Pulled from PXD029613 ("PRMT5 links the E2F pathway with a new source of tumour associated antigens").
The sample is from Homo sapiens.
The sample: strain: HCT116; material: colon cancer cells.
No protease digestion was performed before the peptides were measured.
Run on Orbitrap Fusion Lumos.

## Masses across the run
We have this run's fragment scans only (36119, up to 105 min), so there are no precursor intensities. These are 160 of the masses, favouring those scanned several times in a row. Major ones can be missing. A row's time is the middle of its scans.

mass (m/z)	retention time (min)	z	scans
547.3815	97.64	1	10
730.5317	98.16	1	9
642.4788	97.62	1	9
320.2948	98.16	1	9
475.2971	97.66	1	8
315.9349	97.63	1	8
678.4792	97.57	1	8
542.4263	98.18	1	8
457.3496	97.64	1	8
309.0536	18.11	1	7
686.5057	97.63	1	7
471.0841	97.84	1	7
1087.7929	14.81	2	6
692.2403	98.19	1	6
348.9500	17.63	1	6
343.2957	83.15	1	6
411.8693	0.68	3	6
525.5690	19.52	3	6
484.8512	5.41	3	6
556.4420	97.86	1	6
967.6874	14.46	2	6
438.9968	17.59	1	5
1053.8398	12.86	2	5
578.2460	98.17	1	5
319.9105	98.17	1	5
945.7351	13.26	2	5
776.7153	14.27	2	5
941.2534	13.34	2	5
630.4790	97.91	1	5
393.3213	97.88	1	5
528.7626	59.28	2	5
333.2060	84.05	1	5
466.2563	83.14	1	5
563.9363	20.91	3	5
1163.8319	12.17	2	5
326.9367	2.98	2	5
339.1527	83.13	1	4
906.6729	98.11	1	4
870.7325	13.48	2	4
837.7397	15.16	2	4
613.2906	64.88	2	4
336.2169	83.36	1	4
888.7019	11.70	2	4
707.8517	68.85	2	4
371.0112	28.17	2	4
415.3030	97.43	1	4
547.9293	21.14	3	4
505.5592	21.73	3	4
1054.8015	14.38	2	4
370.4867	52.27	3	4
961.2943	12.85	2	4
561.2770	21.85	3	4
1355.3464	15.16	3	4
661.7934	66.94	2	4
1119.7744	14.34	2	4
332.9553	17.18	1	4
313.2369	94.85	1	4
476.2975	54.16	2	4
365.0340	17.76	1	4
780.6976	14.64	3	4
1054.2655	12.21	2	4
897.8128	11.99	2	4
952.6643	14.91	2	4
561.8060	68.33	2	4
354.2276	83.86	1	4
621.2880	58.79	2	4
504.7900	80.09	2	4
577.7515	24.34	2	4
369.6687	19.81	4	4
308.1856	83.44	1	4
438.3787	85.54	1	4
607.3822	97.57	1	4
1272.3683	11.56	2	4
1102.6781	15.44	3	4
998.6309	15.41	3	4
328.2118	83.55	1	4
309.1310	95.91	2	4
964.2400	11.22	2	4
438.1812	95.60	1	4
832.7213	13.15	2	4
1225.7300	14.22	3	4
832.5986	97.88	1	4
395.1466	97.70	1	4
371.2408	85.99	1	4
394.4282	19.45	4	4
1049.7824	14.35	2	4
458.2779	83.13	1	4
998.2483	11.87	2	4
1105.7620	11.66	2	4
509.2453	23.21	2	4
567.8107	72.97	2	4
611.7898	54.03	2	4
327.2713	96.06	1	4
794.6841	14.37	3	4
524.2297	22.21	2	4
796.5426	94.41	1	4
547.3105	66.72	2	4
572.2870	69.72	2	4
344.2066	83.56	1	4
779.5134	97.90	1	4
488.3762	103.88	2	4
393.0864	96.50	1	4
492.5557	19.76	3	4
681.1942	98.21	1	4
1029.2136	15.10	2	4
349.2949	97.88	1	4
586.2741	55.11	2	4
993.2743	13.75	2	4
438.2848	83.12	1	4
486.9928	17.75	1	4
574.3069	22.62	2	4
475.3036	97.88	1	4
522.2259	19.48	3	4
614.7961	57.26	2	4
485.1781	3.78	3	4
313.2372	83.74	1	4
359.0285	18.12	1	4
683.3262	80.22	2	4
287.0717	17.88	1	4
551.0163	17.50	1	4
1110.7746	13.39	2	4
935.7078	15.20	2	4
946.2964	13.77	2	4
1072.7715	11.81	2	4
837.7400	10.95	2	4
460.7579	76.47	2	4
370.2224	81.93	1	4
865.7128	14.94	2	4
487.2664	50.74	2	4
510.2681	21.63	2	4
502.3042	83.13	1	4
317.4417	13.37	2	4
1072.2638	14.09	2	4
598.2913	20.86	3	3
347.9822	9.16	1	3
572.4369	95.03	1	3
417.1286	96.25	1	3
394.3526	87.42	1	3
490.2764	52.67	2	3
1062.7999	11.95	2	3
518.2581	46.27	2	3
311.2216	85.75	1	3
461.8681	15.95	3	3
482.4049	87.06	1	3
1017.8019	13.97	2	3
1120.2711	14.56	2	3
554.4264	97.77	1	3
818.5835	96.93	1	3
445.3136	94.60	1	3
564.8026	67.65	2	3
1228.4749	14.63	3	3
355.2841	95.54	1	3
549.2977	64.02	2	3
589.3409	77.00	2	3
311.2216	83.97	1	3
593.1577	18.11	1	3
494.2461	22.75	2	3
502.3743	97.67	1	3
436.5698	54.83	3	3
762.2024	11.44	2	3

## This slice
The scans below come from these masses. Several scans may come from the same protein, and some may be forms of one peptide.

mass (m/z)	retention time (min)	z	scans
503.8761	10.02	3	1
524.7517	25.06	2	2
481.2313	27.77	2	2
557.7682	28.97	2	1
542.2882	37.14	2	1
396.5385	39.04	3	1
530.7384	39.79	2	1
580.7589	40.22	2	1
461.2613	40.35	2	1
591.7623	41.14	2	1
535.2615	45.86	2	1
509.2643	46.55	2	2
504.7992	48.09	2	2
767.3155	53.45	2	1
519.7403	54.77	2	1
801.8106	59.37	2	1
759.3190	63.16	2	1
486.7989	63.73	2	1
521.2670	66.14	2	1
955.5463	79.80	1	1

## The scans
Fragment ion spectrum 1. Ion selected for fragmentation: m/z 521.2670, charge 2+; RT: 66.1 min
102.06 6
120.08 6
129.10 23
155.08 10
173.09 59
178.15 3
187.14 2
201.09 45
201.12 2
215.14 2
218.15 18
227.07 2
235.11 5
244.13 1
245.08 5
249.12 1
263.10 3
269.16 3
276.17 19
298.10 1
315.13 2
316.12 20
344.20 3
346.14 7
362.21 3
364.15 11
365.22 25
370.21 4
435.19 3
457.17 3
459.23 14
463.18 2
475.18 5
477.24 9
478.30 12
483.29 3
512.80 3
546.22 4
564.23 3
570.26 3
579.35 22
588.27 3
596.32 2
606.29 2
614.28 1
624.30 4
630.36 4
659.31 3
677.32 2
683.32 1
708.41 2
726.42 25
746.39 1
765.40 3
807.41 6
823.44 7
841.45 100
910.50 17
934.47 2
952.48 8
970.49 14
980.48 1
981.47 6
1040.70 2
Explained peaks: 218.15 = y2 | 365.22 = y3 | 478.30 = y4 | 579.35 = y5 | 726.42 = y6 | 841.45 = y7 | 970.49 = y8 | 201.09 = b2 | 316.12 = b3 | 463.18 = b4 | 564.23 = b5 | 677.32 = b6 | 952.48 = b8 | 201.12 = y2-NH3 | 708.41 = y6-H2O | 823.44 = y7-H2O | 477.24 = y8-NH3++ | 298.10 = b3-H2O | 546.22 = b5-H2O | 659.31 = b6-H2O | 934.47 = b8-H2O | 173.09 = a2 | 435.19 = a4 | 187.14 = internal TI-CO | 215.14 = internal TI | 227.07 = internal ED-H2O | 235.11 = internal DF-CO | 245.08 = internal ED | 249.12 = internal FT | 263.10 = internal DF | 276.17 = internal FK | 344.20 = internal FTI-H2O | 346.14 = internal DFT-H2O | 362.21 = internal FTI | 364.15 = internal DFT | 102.06 = E immonium | 120.08 = F immonium
Top candidate: AEDFTIFKA
Certainty: very strong
Source protein: Cilia- and flagella-associated protein 36 (CFAP36, Q96G28)
Likely co-fragmented peptide: AENPFLTHL (2+), giving 269.16 = y2 | 315.13 = b3 | 370.21 = y3 | 483.29 = y4 | 630.36 = y5

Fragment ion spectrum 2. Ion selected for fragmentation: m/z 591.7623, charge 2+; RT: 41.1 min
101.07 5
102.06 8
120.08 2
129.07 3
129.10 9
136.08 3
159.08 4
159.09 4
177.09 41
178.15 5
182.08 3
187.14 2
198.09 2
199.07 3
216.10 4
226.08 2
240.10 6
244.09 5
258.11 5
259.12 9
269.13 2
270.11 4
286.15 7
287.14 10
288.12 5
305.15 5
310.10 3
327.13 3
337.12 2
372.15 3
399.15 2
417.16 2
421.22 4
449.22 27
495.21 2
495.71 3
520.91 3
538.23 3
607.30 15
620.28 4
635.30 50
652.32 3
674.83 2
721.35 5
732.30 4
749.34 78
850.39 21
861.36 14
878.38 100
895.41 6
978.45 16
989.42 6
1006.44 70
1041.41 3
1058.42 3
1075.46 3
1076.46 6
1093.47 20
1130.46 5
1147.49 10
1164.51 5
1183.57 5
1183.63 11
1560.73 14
Explained peaks: 177.09 = y2 | 305.15 = y3 | 286.15 = b2 | 449.22 = b3 | 635.30 = b4 | 749.34 = b5 | 878.38 = b6 | 1006.44 = b7 | 1093.47 = b8 | 159.08 = y2-H2O | 287.14 = y3-H2O | 288.12 = y3-NH3 | 417.16 = y4-NH3 | 269.13 = b2-NH3 | 861.36 = b6-NH3 | 989.42 = b7-NH3 | 495.21 = b7-NH3++ | 1075.46 = b8-H2O | 538.23 = b8-H2O++ | 421.22 = a3 | 607.30 = a4 | 721.35 = a5 | 850.39 = a6 | 978.45 = a7 | 198.09 = internal QS-H2O | 216.10 = internal QS | 226.08 = internal NE-H2O | 240.10 = internal EQ-H2O | 244.09 = internal NE | 258.11 = internal EQ | 372.15 = internal NEQ | 101.07 = Q immonium | 102.06 = E immonium | 136.08 = Y immonium | 159.09 = W immonium
Top candidate: REYWNEQSA
Certainty: very strong
Source protein: Translocating chain-associated membrane protein 2 (TRAM2, Q15035)

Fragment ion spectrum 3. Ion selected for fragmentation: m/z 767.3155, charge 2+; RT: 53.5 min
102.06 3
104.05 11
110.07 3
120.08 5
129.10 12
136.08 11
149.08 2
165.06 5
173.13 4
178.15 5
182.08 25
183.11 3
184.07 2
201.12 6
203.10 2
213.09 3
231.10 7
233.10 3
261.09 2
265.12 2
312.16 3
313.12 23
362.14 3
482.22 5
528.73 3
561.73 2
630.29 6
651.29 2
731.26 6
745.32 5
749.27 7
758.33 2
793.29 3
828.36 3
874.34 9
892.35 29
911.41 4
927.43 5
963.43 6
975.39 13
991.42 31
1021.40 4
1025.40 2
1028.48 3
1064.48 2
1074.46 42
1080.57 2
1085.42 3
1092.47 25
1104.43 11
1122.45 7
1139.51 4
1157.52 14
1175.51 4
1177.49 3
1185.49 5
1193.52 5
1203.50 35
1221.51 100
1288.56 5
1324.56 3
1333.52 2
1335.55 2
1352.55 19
Explained peaks: 182.08 = y1 | 313.12 = y2 | 1333.52 = y10 | 201.12 = b2 | 630.29 = b5 | 745.32 = b6 | 892.35 = b7 | 991.42 = b8 | 1092.47 = b9 | 1221.51 = b10 | 1352.55 = b11 | 183.11 = b2-H2O | 312.16 = b3-H2O | 828.36 = b7-CH4SO | 874.34 = b7-H2O | 927.43 = b8-CH4SO | 1028.48 = b9-CH4SO | 1074.46 = b9-H2O | 1157.52 = b10-CH4SO | 1203.50 = b10-H2O | 1288.56 = b11-CH4SO | 173.13 = a2 | 963.43 = a8 | 1064.48 = a9 | 1193.52 = a10 | 1324.56 = a11 | 203.10 = internal TE-CO | 213.09 = internal TE-H2O | 231.10 = internal TE | 233.10 = internal EM-CO | 261.09 = internal EM | 362.14 = internal DM(+15.99)V | 102.06 = E immonium | 104.05 = M immonium | 110.07 = H immonium | 136.08 = Y immonium
Top candidate: VTEYHDM(+15.99)VTEMY
Certainty: very strong
Source protein: Nucleoside diphosphate kinase homolog 7 (NME7, Q9Y5B8)

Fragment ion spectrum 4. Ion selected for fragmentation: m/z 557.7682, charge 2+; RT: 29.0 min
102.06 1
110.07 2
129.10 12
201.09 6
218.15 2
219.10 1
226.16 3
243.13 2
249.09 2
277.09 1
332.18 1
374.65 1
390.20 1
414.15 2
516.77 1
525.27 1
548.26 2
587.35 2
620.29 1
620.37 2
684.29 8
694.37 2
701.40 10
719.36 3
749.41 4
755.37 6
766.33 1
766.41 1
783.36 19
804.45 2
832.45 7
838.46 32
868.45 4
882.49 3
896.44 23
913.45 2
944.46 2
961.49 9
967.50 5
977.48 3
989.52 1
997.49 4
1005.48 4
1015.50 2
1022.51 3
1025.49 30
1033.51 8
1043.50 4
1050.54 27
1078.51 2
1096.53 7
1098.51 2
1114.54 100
Explained peaks: 219.10 = y2 | 332.18 = y3 | 587.35 = y5 | 701.40 = y6 | 838.46 = y7 | 967.50 = y8 | 277.09 = b2 | 414.15 = b3 | 684.29 = b5 | 783.36 = b6 | 896.44 = b7 | 1025.49 = b8 | 201.09 = y2-H2O | 620.29 = b5-CH4SO | 719.36 = b6-CH4SO | 766.33 = b6-NH3 | 832.45 = b7-CH4SO | 961.49 = b8-CH4SO | 249.09 = a2 | 755.37 = a6 | 868.45 = a7 | 997.49 = a8 | 1114.54 = prec | 102.06 = E immonium | 110.07 = H immonium
Top candidate: M(+15.99)EHNRVLEA
Certainty: very strong
Source protein: Fatty acid synthase (FASN, P49327)

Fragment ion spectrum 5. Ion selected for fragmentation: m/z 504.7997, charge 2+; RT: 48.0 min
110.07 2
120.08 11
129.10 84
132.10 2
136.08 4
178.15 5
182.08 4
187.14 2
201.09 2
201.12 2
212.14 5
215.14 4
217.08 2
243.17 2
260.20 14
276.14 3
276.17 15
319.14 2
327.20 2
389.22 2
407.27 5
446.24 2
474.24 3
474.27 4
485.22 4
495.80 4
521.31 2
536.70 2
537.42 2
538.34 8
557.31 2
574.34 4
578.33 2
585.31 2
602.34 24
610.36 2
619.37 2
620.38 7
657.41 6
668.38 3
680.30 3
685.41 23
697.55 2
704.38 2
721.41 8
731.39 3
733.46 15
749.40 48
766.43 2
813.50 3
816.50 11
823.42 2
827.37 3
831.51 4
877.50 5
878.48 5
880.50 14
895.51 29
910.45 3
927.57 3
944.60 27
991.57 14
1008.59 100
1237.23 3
Explained peaks: 132.10 = y1 | 260.20 = y2 | 407.27 = y3 | 620.38 = y6 | 733.46 = y7 | 880.50 = y8 | 276.14 = b2 | 389.22 = b3 | 446.24 = b4 | 602.34 = b6 | 749.40 = b7 | 877.50 = b8 | 243.17 = y2-NH3 | 816.50 = y8-CH4SO | 212.14 = b2-CH4SO | 538.34 = b6-CH4SO | 585.31 = b6-NH3 | 685.41 = b7-CH4SO | 731.39 = b7-H2O | 813.50 = b8-CH4SO | 574.34 = a6 | 721.41 = a7 | 495.80 = prec-H2O++ | 1008.59 = prec | 327.20 = internal LGGV | 120.08 = F immonium
Top candidate: KM(+15.99)LGGVFKI
Certainty: very strong
Source protein: YTH domain-containing protein 1 (YTHDC1, Q96MU7)

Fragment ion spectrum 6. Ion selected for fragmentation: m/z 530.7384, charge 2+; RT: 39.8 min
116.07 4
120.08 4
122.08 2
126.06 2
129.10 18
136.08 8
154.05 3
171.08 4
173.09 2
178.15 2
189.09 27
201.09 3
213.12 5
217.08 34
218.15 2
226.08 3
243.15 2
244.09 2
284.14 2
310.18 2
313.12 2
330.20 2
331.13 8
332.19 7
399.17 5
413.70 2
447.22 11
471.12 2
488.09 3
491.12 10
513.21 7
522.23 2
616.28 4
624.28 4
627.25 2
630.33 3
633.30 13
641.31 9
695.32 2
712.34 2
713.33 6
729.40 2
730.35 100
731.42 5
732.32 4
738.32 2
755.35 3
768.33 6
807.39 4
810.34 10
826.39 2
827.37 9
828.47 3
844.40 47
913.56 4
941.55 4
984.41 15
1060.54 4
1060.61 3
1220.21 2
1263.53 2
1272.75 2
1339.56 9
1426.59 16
Explained peaks: 218.15 = y2 | 332.19 = y3 | 447.22 = y4 | 633.30 = y5 | 730.35 = y6 | 844.40 = y7 | 217.08 = b2 | 331.13 = b3 | 616.28 = y5-NH3 | 712.34 = y6-H2O | 713.33 = y6-NH3 | 826.39 = y7-H2O | 827.37 = y7-NH3 | 413.70 = y7-H2O++ | 313.12 = b3-H2O | 189.09 = a2 | 522.23 = prec-NH3++ | 226.08 = internal EN-H2O | 243.15 = internal NK | 244.09 = internal EN | 284.14 = internal PW | 399.17 = internal PWD | 513.21 = internal NPWD | 641.31 = internal PWDNK
Top candidate: SENPWDNKA
Certainty: very strong
Source protein: E3 ubiquitin-protein ligase synoviolin (SYVN1, Q86TM6)

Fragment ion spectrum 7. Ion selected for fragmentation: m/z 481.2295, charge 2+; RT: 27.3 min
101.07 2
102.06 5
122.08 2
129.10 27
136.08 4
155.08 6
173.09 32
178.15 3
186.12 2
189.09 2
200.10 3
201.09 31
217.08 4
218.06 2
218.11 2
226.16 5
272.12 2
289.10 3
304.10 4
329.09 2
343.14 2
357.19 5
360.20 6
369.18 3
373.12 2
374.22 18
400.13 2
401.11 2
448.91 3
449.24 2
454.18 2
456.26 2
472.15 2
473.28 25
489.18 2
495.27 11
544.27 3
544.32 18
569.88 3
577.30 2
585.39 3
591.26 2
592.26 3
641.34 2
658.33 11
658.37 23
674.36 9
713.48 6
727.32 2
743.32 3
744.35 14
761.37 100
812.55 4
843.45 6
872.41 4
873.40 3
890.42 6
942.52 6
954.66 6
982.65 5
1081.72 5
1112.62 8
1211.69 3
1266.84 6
Explained peaks: 218.11 = y2 | 374.22 = y3 | 473.28 = y4 | 544.32 = y5 | 658.37 = y6 | 761.37 = y7 | 890.42 = y8 | 201.09 = b2 | 304.10 = b3 | 489.18 = b5 | 744.35 = b7 | 872.41 = b8 | 200.10 = y2-H2O | 357.19 = y3-NH3 | 456.26 = y4-NH3 | 641.34 = y6-NH3 | 873.40 = y8-NH3 | 400.13 = b4-H2O | 401.11 = b4-NH3 | 472.15 = b5-NH3 | 727.32 = b7-NH3 | 173.09 = a2 | 218.06 = internal CN | 289.10 = internal CNA | 101.07 = Q immonium | 102.06 = E immonium
Top candidate: AECNAVRQA
Certainty: very strong
Source protein: Catenin alpha-1 (CTNNA1, P35221) (or a close relative)

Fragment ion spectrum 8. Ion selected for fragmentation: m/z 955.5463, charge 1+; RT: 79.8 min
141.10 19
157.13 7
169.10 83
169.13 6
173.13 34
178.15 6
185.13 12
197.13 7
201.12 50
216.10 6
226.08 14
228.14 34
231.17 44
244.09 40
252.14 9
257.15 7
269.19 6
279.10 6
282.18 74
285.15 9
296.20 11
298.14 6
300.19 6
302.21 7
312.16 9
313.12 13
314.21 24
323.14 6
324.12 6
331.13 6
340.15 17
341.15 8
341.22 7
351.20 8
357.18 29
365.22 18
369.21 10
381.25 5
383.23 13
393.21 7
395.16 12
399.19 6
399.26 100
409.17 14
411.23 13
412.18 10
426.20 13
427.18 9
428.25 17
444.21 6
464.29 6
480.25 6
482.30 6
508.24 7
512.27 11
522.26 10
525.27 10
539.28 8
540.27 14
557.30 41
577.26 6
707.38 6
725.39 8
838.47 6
Explained peaks: 231.17 = y2 | 302.21 = y3 | 399.26 = y4 | 201.12 = b2 | 314.21 = b3 | 428.25 = b4 | 557.30 = b5 | 725.39 = b7 | 838.47 = b8 | 381.25 = y4-H2O | 411.23 = b4-NH3 | 539.28 = b5-H2O | 540.27 = b5-NH3 | 707.38 = b7-H2O | 173.13 = a2 | 282.18 = internal PAL | 298.14 = internal EPA | 323.14 = internal NEP-H2O | 341.15 = internal NEP | 341.22 = internal LLN | 357.18 = internal LNE | 412.18 = internal NEPA
Top candidate: SLLNEPALV
Certainty: very strong
Source protein: TBC1 domain family member 8B (TBC1D8B, Q0IIM8)

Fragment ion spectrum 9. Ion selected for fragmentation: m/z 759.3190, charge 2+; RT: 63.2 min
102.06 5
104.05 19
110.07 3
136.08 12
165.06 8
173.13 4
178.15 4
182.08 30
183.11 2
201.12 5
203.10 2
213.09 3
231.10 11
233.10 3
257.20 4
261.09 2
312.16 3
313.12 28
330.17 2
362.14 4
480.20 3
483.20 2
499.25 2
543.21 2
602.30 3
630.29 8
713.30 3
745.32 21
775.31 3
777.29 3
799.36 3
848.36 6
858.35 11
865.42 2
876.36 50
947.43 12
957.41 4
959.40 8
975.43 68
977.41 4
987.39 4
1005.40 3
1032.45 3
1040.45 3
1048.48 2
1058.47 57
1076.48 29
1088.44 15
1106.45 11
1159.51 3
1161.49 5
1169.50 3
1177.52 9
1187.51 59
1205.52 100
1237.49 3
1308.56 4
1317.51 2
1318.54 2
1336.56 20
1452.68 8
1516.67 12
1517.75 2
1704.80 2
Relative to scan 3, the neutral mass is about 15.99 Da lighter. The peaks in common include scan 3's b2, b5, b6, y1 and y2. Shifted by that mass: scan 3's b7 to 876.36, b8 to 975.43, b9 to 1076.48, b10 to 1205.52, b11 to 1336.56.
Explained peaks: 182.08 = y1 | 313.12 = y2 | 543.21 = y4 | 1317.51 = y10 | 201.12 = b2 | 330.17 = b3 | 630.29 = b5 | 745.32 = b6 | 876.36 = b7 | 975.43 = b8 | 1076.48 = b9 | 1205.52 = b10 | 1336.56 = b11 | 183.11 = b2-H2O | 312.16 = b3-H2O | 858.35 = b7-H2O | 957.41 = b8-H2O | 1058.47 = b9-H2O | 1187.51 = b10-H2O | 1318.54 = b11-H2O | 173.13 = a2 | 602.30 = a5 | 848.36 = a7 | 947.43 = a8 | 1048.48 = a9 | 1177.52 = a10 | 1308.56 = a11 | 203.10 = internal TE-CO | 213.09 = internal TE-H2O | 231.10 = internal TE | 233.10 = internal EM-CO | 261.09 = internal EM | 362.14 = internal TEM | 483.20 = internal HDMV | 102.06 = E immonium | 104.05 = M immonium | 110.07 = H immonium | 136.08 = Y immonium
Top candidate: VTEYHDMVTEMY
Certainty: very strong
Source protein: Nucleoside diphosphate kinase homolog 7 (NME7, Q9Y5B8)

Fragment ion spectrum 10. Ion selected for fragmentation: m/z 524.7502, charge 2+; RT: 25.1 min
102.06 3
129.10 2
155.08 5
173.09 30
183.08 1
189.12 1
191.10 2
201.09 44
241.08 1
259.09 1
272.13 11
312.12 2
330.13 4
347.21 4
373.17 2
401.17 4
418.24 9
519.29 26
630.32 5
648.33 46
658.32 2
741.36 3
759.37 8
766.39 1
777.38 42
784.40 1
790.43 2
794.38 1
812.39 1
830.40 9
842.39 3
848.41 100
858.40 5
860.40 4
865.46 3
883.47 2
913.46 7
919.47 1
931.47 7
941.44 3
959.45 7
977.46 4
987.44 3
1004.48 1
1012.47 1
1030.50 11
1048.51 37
Explained peaks: 191.10 = y2 | 347.21 = y3 | 418.24 = y4 | 519.29 = y5 | 648.33 = y6 | 777.38 = y7 | 848.41 = y8 | 977.46 = y9 | 201.09 = b2 | 272.13 = b3 | 401.17 = b4 | 858.40 = b8 | 959.45 = b9 | 630.32 = y6-H2O | 759.37 = y7-H2O | 830.40 = y8-H2O | 183.08 = b2-H2O | 941.44 = b9-H2O | 173.09 = a2 | 373.17 = a4 | 241.08 = internal EE-H2O | 259.09 = internal EE | 312.12 = internal EAE-H2O | 330.13 = internal EAE | 102.06 = E immonium
Top candidate: AEAEETARTA
Certainty: very strong
Source protein: Cell cycle and apoptosis regulator protein 2 (CCAR2, Q8N163)

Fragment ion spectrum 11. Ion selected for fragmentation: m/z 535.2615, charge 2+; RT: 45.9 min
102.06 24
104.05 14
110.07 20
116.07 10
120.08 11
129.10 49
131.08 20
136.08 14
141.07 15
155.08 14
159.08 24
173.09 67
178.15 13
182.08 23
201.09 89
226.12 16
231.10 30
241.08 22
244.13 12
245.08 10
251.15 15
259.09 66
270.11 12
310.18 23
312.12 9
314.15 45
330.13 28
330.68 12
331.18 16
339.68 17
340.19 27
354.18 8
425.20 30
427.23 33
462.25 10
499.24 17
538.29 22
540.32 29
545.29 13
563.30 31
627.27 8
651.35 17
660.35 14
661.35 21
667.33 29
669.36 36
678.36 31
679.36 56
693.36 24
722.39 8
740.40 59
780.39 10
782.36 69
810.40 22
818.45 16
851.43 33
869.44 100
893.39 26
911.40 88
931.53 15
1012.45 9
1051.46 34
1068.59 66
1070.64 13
Explained peaks: 314.15 = y3 | 427.23 = y4 | 540.32 = y5 | 669.36 = y6 | 740.40 = y7 | 869.44 = y8 | 201.09 = b2 | 330.13 = b3 | 159.08 = y2-H2O | 651.35 = y6-H2O | 722.39 = y7-H2O | 851.43 = y8-H2O | 312.12 = b3-H2O | 173.09 = a2 | 102.06 = E immonium | 110.07 = H immonium
Top candidate: AEEAEILHSA
Certainty: very strong
Source protein: Torsin-1A-interacting protein 2 (TOR1AIP2, Q8NFQ8)

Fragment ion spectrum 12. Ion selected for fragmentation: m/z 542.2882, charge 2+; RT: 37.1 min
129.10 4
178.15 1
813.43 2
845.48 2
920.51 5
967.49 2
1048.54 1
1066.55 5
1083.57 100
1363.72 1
Explained peaks: 813.43 = y7 | 845.48 = b7 | 1083.57 = prec
Top candidate: NRGTFIRGY
Certainty: strong
Source protein: Inositol 1,4,5-trisphosphate-gated calcium channel ITPR3 (ITPR3, Q14573)

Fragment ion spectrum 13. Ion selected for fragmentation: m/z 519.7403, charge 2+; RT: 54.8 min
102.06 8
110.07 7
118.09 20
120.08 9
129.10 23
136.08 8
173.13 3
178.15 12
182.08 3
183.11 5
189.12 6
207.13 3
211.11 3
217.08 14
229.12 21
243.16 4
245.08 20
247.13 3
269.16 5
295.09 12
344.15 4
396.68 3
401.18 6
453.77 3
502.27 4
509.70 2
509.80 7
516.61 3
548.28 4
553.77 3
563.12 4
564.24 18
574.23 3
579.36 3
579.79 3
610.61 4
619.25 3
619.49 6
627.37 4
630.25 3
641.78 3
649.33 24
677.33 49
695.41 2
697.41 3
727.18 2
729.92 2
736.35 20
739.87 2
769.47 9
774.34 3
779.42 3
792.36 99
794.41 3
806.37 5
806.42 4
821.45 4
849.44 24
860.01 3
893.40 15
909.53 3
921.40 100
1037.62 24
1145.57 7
Explained peaks: 118.09 = y1 | 247.13 = y2 | 794.41 = y6 | 245.08 = b2 | 401.18 = b3 | 564.24 = b4 | 677.33 = b5 | 792.36 = b6 | 396.68 = b6++ | 921.40 = b7 | 229.12 = y2-H2O | 344.15 = y3-H2O | 774.34 = b6-H2O | 217.08 = a2 | 649.33 = a5 | 893.40 = a7 | 548.28 = internal RYID | 102.06 = E immonium | 136.08 = Y immonium
Top candidate: DERYIDEV
Certainty: very strong
Source protein: Voltage-dependent calcium channel subunit alpha-2/delta-2 (CACNA2D2, Q9NY47)

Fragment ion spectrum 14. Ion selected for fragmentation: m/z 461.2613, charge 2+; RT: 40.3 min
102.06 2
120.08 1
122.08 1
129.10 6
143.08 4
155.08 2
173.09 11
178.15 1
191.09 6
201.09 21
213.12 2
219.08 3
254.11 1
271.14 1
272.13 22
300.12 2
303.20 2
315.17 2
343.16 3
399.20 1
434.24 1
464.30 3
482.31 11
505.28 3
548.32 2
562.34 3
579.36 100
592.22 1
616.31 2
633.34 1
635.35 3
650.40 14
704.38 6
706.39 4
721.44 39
Explained peaks: 482.31 = y4 | 579.36 = y5 | 650.40 = y6 | 721.44 = y7 | 201.09 = b2 | 272.13 = b3 | 343.16 = b4 | 464.30 = y4-H2O | 562.34 = y5-NH3 | 254.11 = b3-H2O | 173.09 = a2 | 315.17 = a4 | 143.08 = internal AA | 102.06 = E immonium
Top candidate: AEAAPPLRP
Certainty: very strong
Source protein: Calmodulin-regulated spectrin-associated protein 1 (CAMSAP1, Q5T5Y3)
Likely co-fragmented peptide: SMAQAMKGV (2+), giving 219.08 = b2 | 303.20 = y3 | 434.24 = y4 | 505.28 = y5 | 633.34 = y6 | 704.38 = y7

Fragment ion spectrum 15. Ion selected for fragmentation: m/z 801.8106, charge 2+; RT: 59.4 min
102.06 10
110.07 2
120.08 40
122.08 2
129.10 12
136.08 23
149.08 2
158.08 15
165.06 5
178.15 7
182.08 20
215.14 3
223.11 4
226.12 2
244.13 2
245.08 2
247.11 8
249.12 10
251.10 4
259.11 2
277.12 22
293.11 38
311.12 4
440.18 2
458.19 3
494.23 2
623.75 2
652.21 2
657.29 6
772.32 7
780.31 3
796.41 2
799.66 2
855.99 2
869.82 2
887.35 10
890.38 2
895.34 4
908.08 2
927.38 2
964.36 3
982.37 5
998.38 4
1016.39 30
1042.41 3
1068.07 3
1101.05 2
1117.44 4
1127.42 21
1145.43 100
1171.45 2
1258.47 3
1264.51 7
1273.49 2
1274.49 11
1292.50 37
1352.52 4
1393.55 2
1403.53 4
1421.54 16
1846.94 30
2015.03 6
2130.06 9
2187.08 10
Explained peaks: 182.08 = y1 | 311.12 = y2 | 458.19 = y3 | 1352.52 = y10 | 251.10 = b2 | 494.23 = b4 | 657.29 = b5 | 772.32 = b6 | 887.35 = b7 | 1016.39 = b8 | 1145.43 = b9 | 1292.50 = b10 | 1421.54 = b11 | 293.11 = y2-H2O | 440.18 = y3-H2O | 998.38 = b8-H2O | 1127.42 = b9-H2O | 1274.49 = b10-H2O | 1403.53 = b11-H2O | 223.11 = a2 | 1117.44 = a9 | 1264.51 = a10 | 1393.55 = a11 | 244.13 = internal DK | 245.08 = internal DE | 249.12 = internal EF-CO | 259.11 = internal EF-H2O | 277.12 = internal EF | 102.06 = E immonium | 120.08 = F immonium | 136.08 = Y immonium
Top candidate: YSDKYDDEEFEY
Certainty: very strong
Source protein: Cyclin-dependent kinases regulatory subunit 1 (CKS1B, P61024)

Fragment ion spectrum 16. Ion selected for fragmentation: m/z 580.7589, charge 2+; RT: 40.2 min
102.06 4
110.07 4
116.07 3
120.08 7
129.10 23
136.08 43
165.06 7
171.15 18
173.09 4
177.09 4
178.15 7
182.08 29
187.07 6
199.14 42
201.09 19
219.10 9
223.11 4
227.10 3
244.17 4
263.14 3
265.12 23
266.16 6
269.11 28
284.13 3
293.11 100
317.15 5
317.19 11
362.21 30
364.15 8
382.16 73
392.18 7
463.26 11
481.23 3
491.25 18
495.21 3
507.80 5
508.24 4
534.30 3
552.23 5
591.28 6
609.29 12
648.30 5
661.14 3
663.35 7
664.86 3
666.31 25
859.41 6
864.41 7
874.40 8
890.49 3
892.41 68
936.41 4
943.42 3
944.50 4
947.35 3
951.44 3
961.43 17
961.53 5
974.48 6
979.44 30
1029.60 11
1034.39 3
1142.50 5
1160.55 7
Explained peaks: 182.08 = y1 | 269.11 = y2 | 495.21 = y4 | 552.23 = y5 | 508.24 = b4 | 609.29 = b5 | 666.31 = b6 | 892.41 = b8 | 979.44 = b9 | 591.28 = b5-H2O | 648.30 = b6-H2O | 874.40 = b8-H2O | 961.43 = b9-H2O | 317.19 = a3 | 864.41 = a8 | 951.44 = a9 | 284.13 = internal GPE | 102.06 = E immonium | 136.08 = Y immonium
Top candidate: KTDYTGPESY
Certainty: very strong
Source protein: Inositol 1,4,5-trisphosphate-gated calcium channel ITPR3 (ITPR3, Q14573)

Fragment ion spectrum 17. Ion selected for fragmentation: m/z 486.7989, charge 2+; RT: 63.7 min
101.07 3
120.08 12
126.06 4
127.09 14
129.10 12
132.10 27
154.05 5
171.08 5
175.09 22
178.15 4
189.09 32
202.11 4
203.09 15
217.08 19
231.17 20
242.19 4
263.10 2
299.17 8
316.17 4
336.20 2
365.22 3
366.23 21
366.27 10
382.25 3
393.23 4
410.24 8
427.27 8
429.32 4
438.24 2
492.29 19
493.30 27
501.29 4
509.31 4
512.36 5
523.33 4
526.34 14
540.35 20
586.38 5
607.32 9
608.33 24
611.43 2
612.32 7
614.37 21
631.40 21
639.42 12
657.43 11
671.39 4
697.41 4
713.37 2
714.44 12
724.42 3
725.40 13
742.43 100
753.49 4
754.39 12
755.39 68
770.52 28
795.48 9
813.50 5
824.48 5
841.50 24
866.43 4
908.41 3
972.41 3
Explained peaks: 132.10 = y1 | 231.17 = y2 | 657.43 = y6 | 770.52 = y7 | 203.09 = b2 | 316.17 = b3 | 501.29 = b5 | 614.37 = b6 | 742.43 = b7 | 841.50 = b8 | 753.49 = y7-NH3 | 299.17 = b6-NH3++ | 724.42 = b7-H2O | 725.40 = b7-NH3 | 824.48 = b8-NH3 | 175.09 = a2 | 586.38 = a6 | 714.44 = a7 | 813.50 = a8 | 427.27 = internal KGLQ | 101.07 = Q immonium
Top candidate: AMIKGLQVL
Certainty: very strong
Source protein: Cytoplasmic FMR1-interacting protein 1 (CYFIP1, Q7L576) (or a close relative)
Likely co-fragmented peptide: SEFDVRAF (2+), giving 217.08 = b2 | 393.23 = y3 | 492.29 = y4 | 607.32 = y5 | 754.39 = y6

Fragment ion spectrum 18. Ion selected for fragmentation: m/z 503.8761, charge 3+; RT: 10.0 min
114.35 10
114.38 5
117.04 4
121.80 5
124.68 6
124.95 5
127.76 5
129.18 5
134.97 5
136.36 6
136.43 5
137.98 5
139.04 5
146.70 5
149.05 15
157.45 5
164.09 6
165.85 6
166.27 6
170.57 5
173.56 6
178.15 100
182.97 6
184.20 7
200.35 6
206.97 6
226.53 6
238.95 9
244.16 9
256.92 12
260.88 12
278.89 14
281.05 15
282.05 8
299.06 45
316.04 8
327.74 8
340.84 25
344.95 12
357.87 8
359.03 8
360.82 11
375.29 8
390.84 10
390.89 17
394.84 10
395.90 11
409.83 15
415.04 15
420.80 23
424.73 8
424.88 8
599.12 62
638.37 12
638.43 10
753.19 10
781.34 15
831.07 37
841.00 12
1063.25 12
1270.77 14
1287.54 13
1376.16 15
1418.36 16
Explained peaks: none made
Top candidate: none found

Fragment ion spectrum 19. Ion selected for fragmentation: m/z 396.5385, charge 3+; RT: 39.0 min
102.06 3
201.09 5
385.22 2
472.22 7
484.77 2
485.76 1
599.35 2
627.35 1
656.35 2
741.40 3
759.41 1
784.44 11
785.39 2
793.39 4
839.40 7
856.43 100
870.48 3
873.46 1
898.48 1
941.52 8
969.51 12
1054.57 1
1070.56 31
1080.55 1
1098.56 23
Explained peaks: 201.09 = b2 | 472.22 = b4 | 741.40 = b6 | 856.43 = b7 | 969.51 = b8 | 1098.56 = b9 | 839.40 = b7-NH3 | 1080.55 = b9-H2O | 941.52 = a8 | 1070.56 = a9 | 385.22 = internal RDL | 102.06 = E immonium
Top candidate: AERDLRDIEA
Certainty: very strong
Source protein: Protein strawberry notch homolog 2 (SBNO2, Q9Y2G9)

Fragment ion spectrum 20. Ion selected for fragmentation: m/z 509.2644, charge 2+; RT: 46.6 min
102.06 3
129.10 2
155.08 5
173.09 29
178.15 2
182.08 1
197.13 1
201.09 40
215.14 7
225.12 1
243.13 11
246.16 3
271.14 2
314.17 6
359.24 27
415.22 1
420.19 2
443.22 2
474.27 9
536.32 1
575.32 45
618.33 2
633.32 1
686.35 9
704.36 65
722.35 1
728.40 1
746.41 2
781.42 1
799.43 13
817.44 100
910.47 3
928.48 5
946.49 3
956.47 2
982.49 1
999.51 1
Explained peaks: 246.16 = y2 | 359.24 = y3 | 474.27 = y4 | 575.32 = y5 | 704.36 = y6 | 817.44 = y7 | 946.49 = y8 | 201.09 = b2 | 314.17 = b3 | 443.22 = b4 | 928.48 = b8 | 686.35 = y6-H2O | 799.43 = y7-H2O | 910.47 = b8-H2O | 173.09 = a2 | 415.22 = a4 | 215.14 = internal EL-CO | 225.12 = internal EL-H2O | 243.13 = internal EL | 102.06 = E immonium
Top candidate: AELETDIRA
Certainty: very strong
Source protein: Pre-mRNA-processing factor 6 (PRPF6, O94906)

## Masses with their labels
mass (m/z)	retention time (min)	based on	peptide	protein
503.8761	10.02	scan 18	unknown	-
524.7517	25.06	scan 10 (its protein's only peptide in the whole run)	AEAEETARTA	CCAR2 (rests on one peptide)
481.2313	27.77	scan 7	AECNAVRQA	CTNNA1 (or a close relative)
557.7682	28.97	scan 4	M(+15.99)EHNRVLEA	FASN
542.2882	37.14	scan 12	NRGTFIRGY	ITPR3
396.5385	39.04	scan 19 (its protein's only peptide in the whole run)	AERDLRDIEA	SBNO2 (rests on one peptide)
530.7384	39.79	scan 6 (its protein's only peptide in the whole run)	SENPWDNKA	SYVN1 (rests on one peptide)
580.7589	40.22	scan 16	KTDYTGPESY	ITPR3
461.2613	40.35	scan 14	AEAAPPLRP	CAMSAP1
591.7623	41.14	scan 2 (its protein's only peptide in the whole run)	REYWNEQSA	TRAM2 (rests on one peptide)
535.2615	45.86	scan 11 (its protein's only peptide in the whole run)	AEEAEILHSA	TOR1AIP2 (rests on one peptide)
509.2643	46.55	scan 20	AELETDIRA	PRPF6
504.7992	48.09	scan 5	KM(+15.99)LGGVFKI	YTHDC1
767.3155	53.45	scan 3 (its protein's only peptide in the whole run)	VTEYHDM(+15.99)VTEMY	NME7 (rests on one peptide)
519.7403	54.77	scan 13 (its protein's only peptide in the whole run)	DERYIDEV	CACNA2D2 (rests on one peptide)
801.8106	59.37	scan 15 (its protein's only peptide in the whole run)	YSDKYDDEEFEY	CKS1B (rests on one peptide)
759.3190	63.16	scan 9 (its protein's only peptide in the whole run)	VTEYHDMVTEMY	NME7 (rests on one peptide)
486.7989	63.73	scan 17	AMIKGLQVL	CYFIP1 (or a close relative)
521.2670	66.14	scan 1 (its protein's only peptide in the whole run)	AEDFTIFKA	CFAP36 (rests on one peptide)
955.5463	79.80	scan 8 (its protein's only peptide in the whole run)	SLLNEPALV	TBC1D8B (rests on one peptide)

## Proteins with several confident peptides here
- Scans 12 and 16: 2 peptides of Inositol 1,4,5-trisphosphate-gated calcium channel ITPR3 (ITPR3, Q14573). These scans cover residues 2303-2311 and 2580-2589 of its 2671 residues.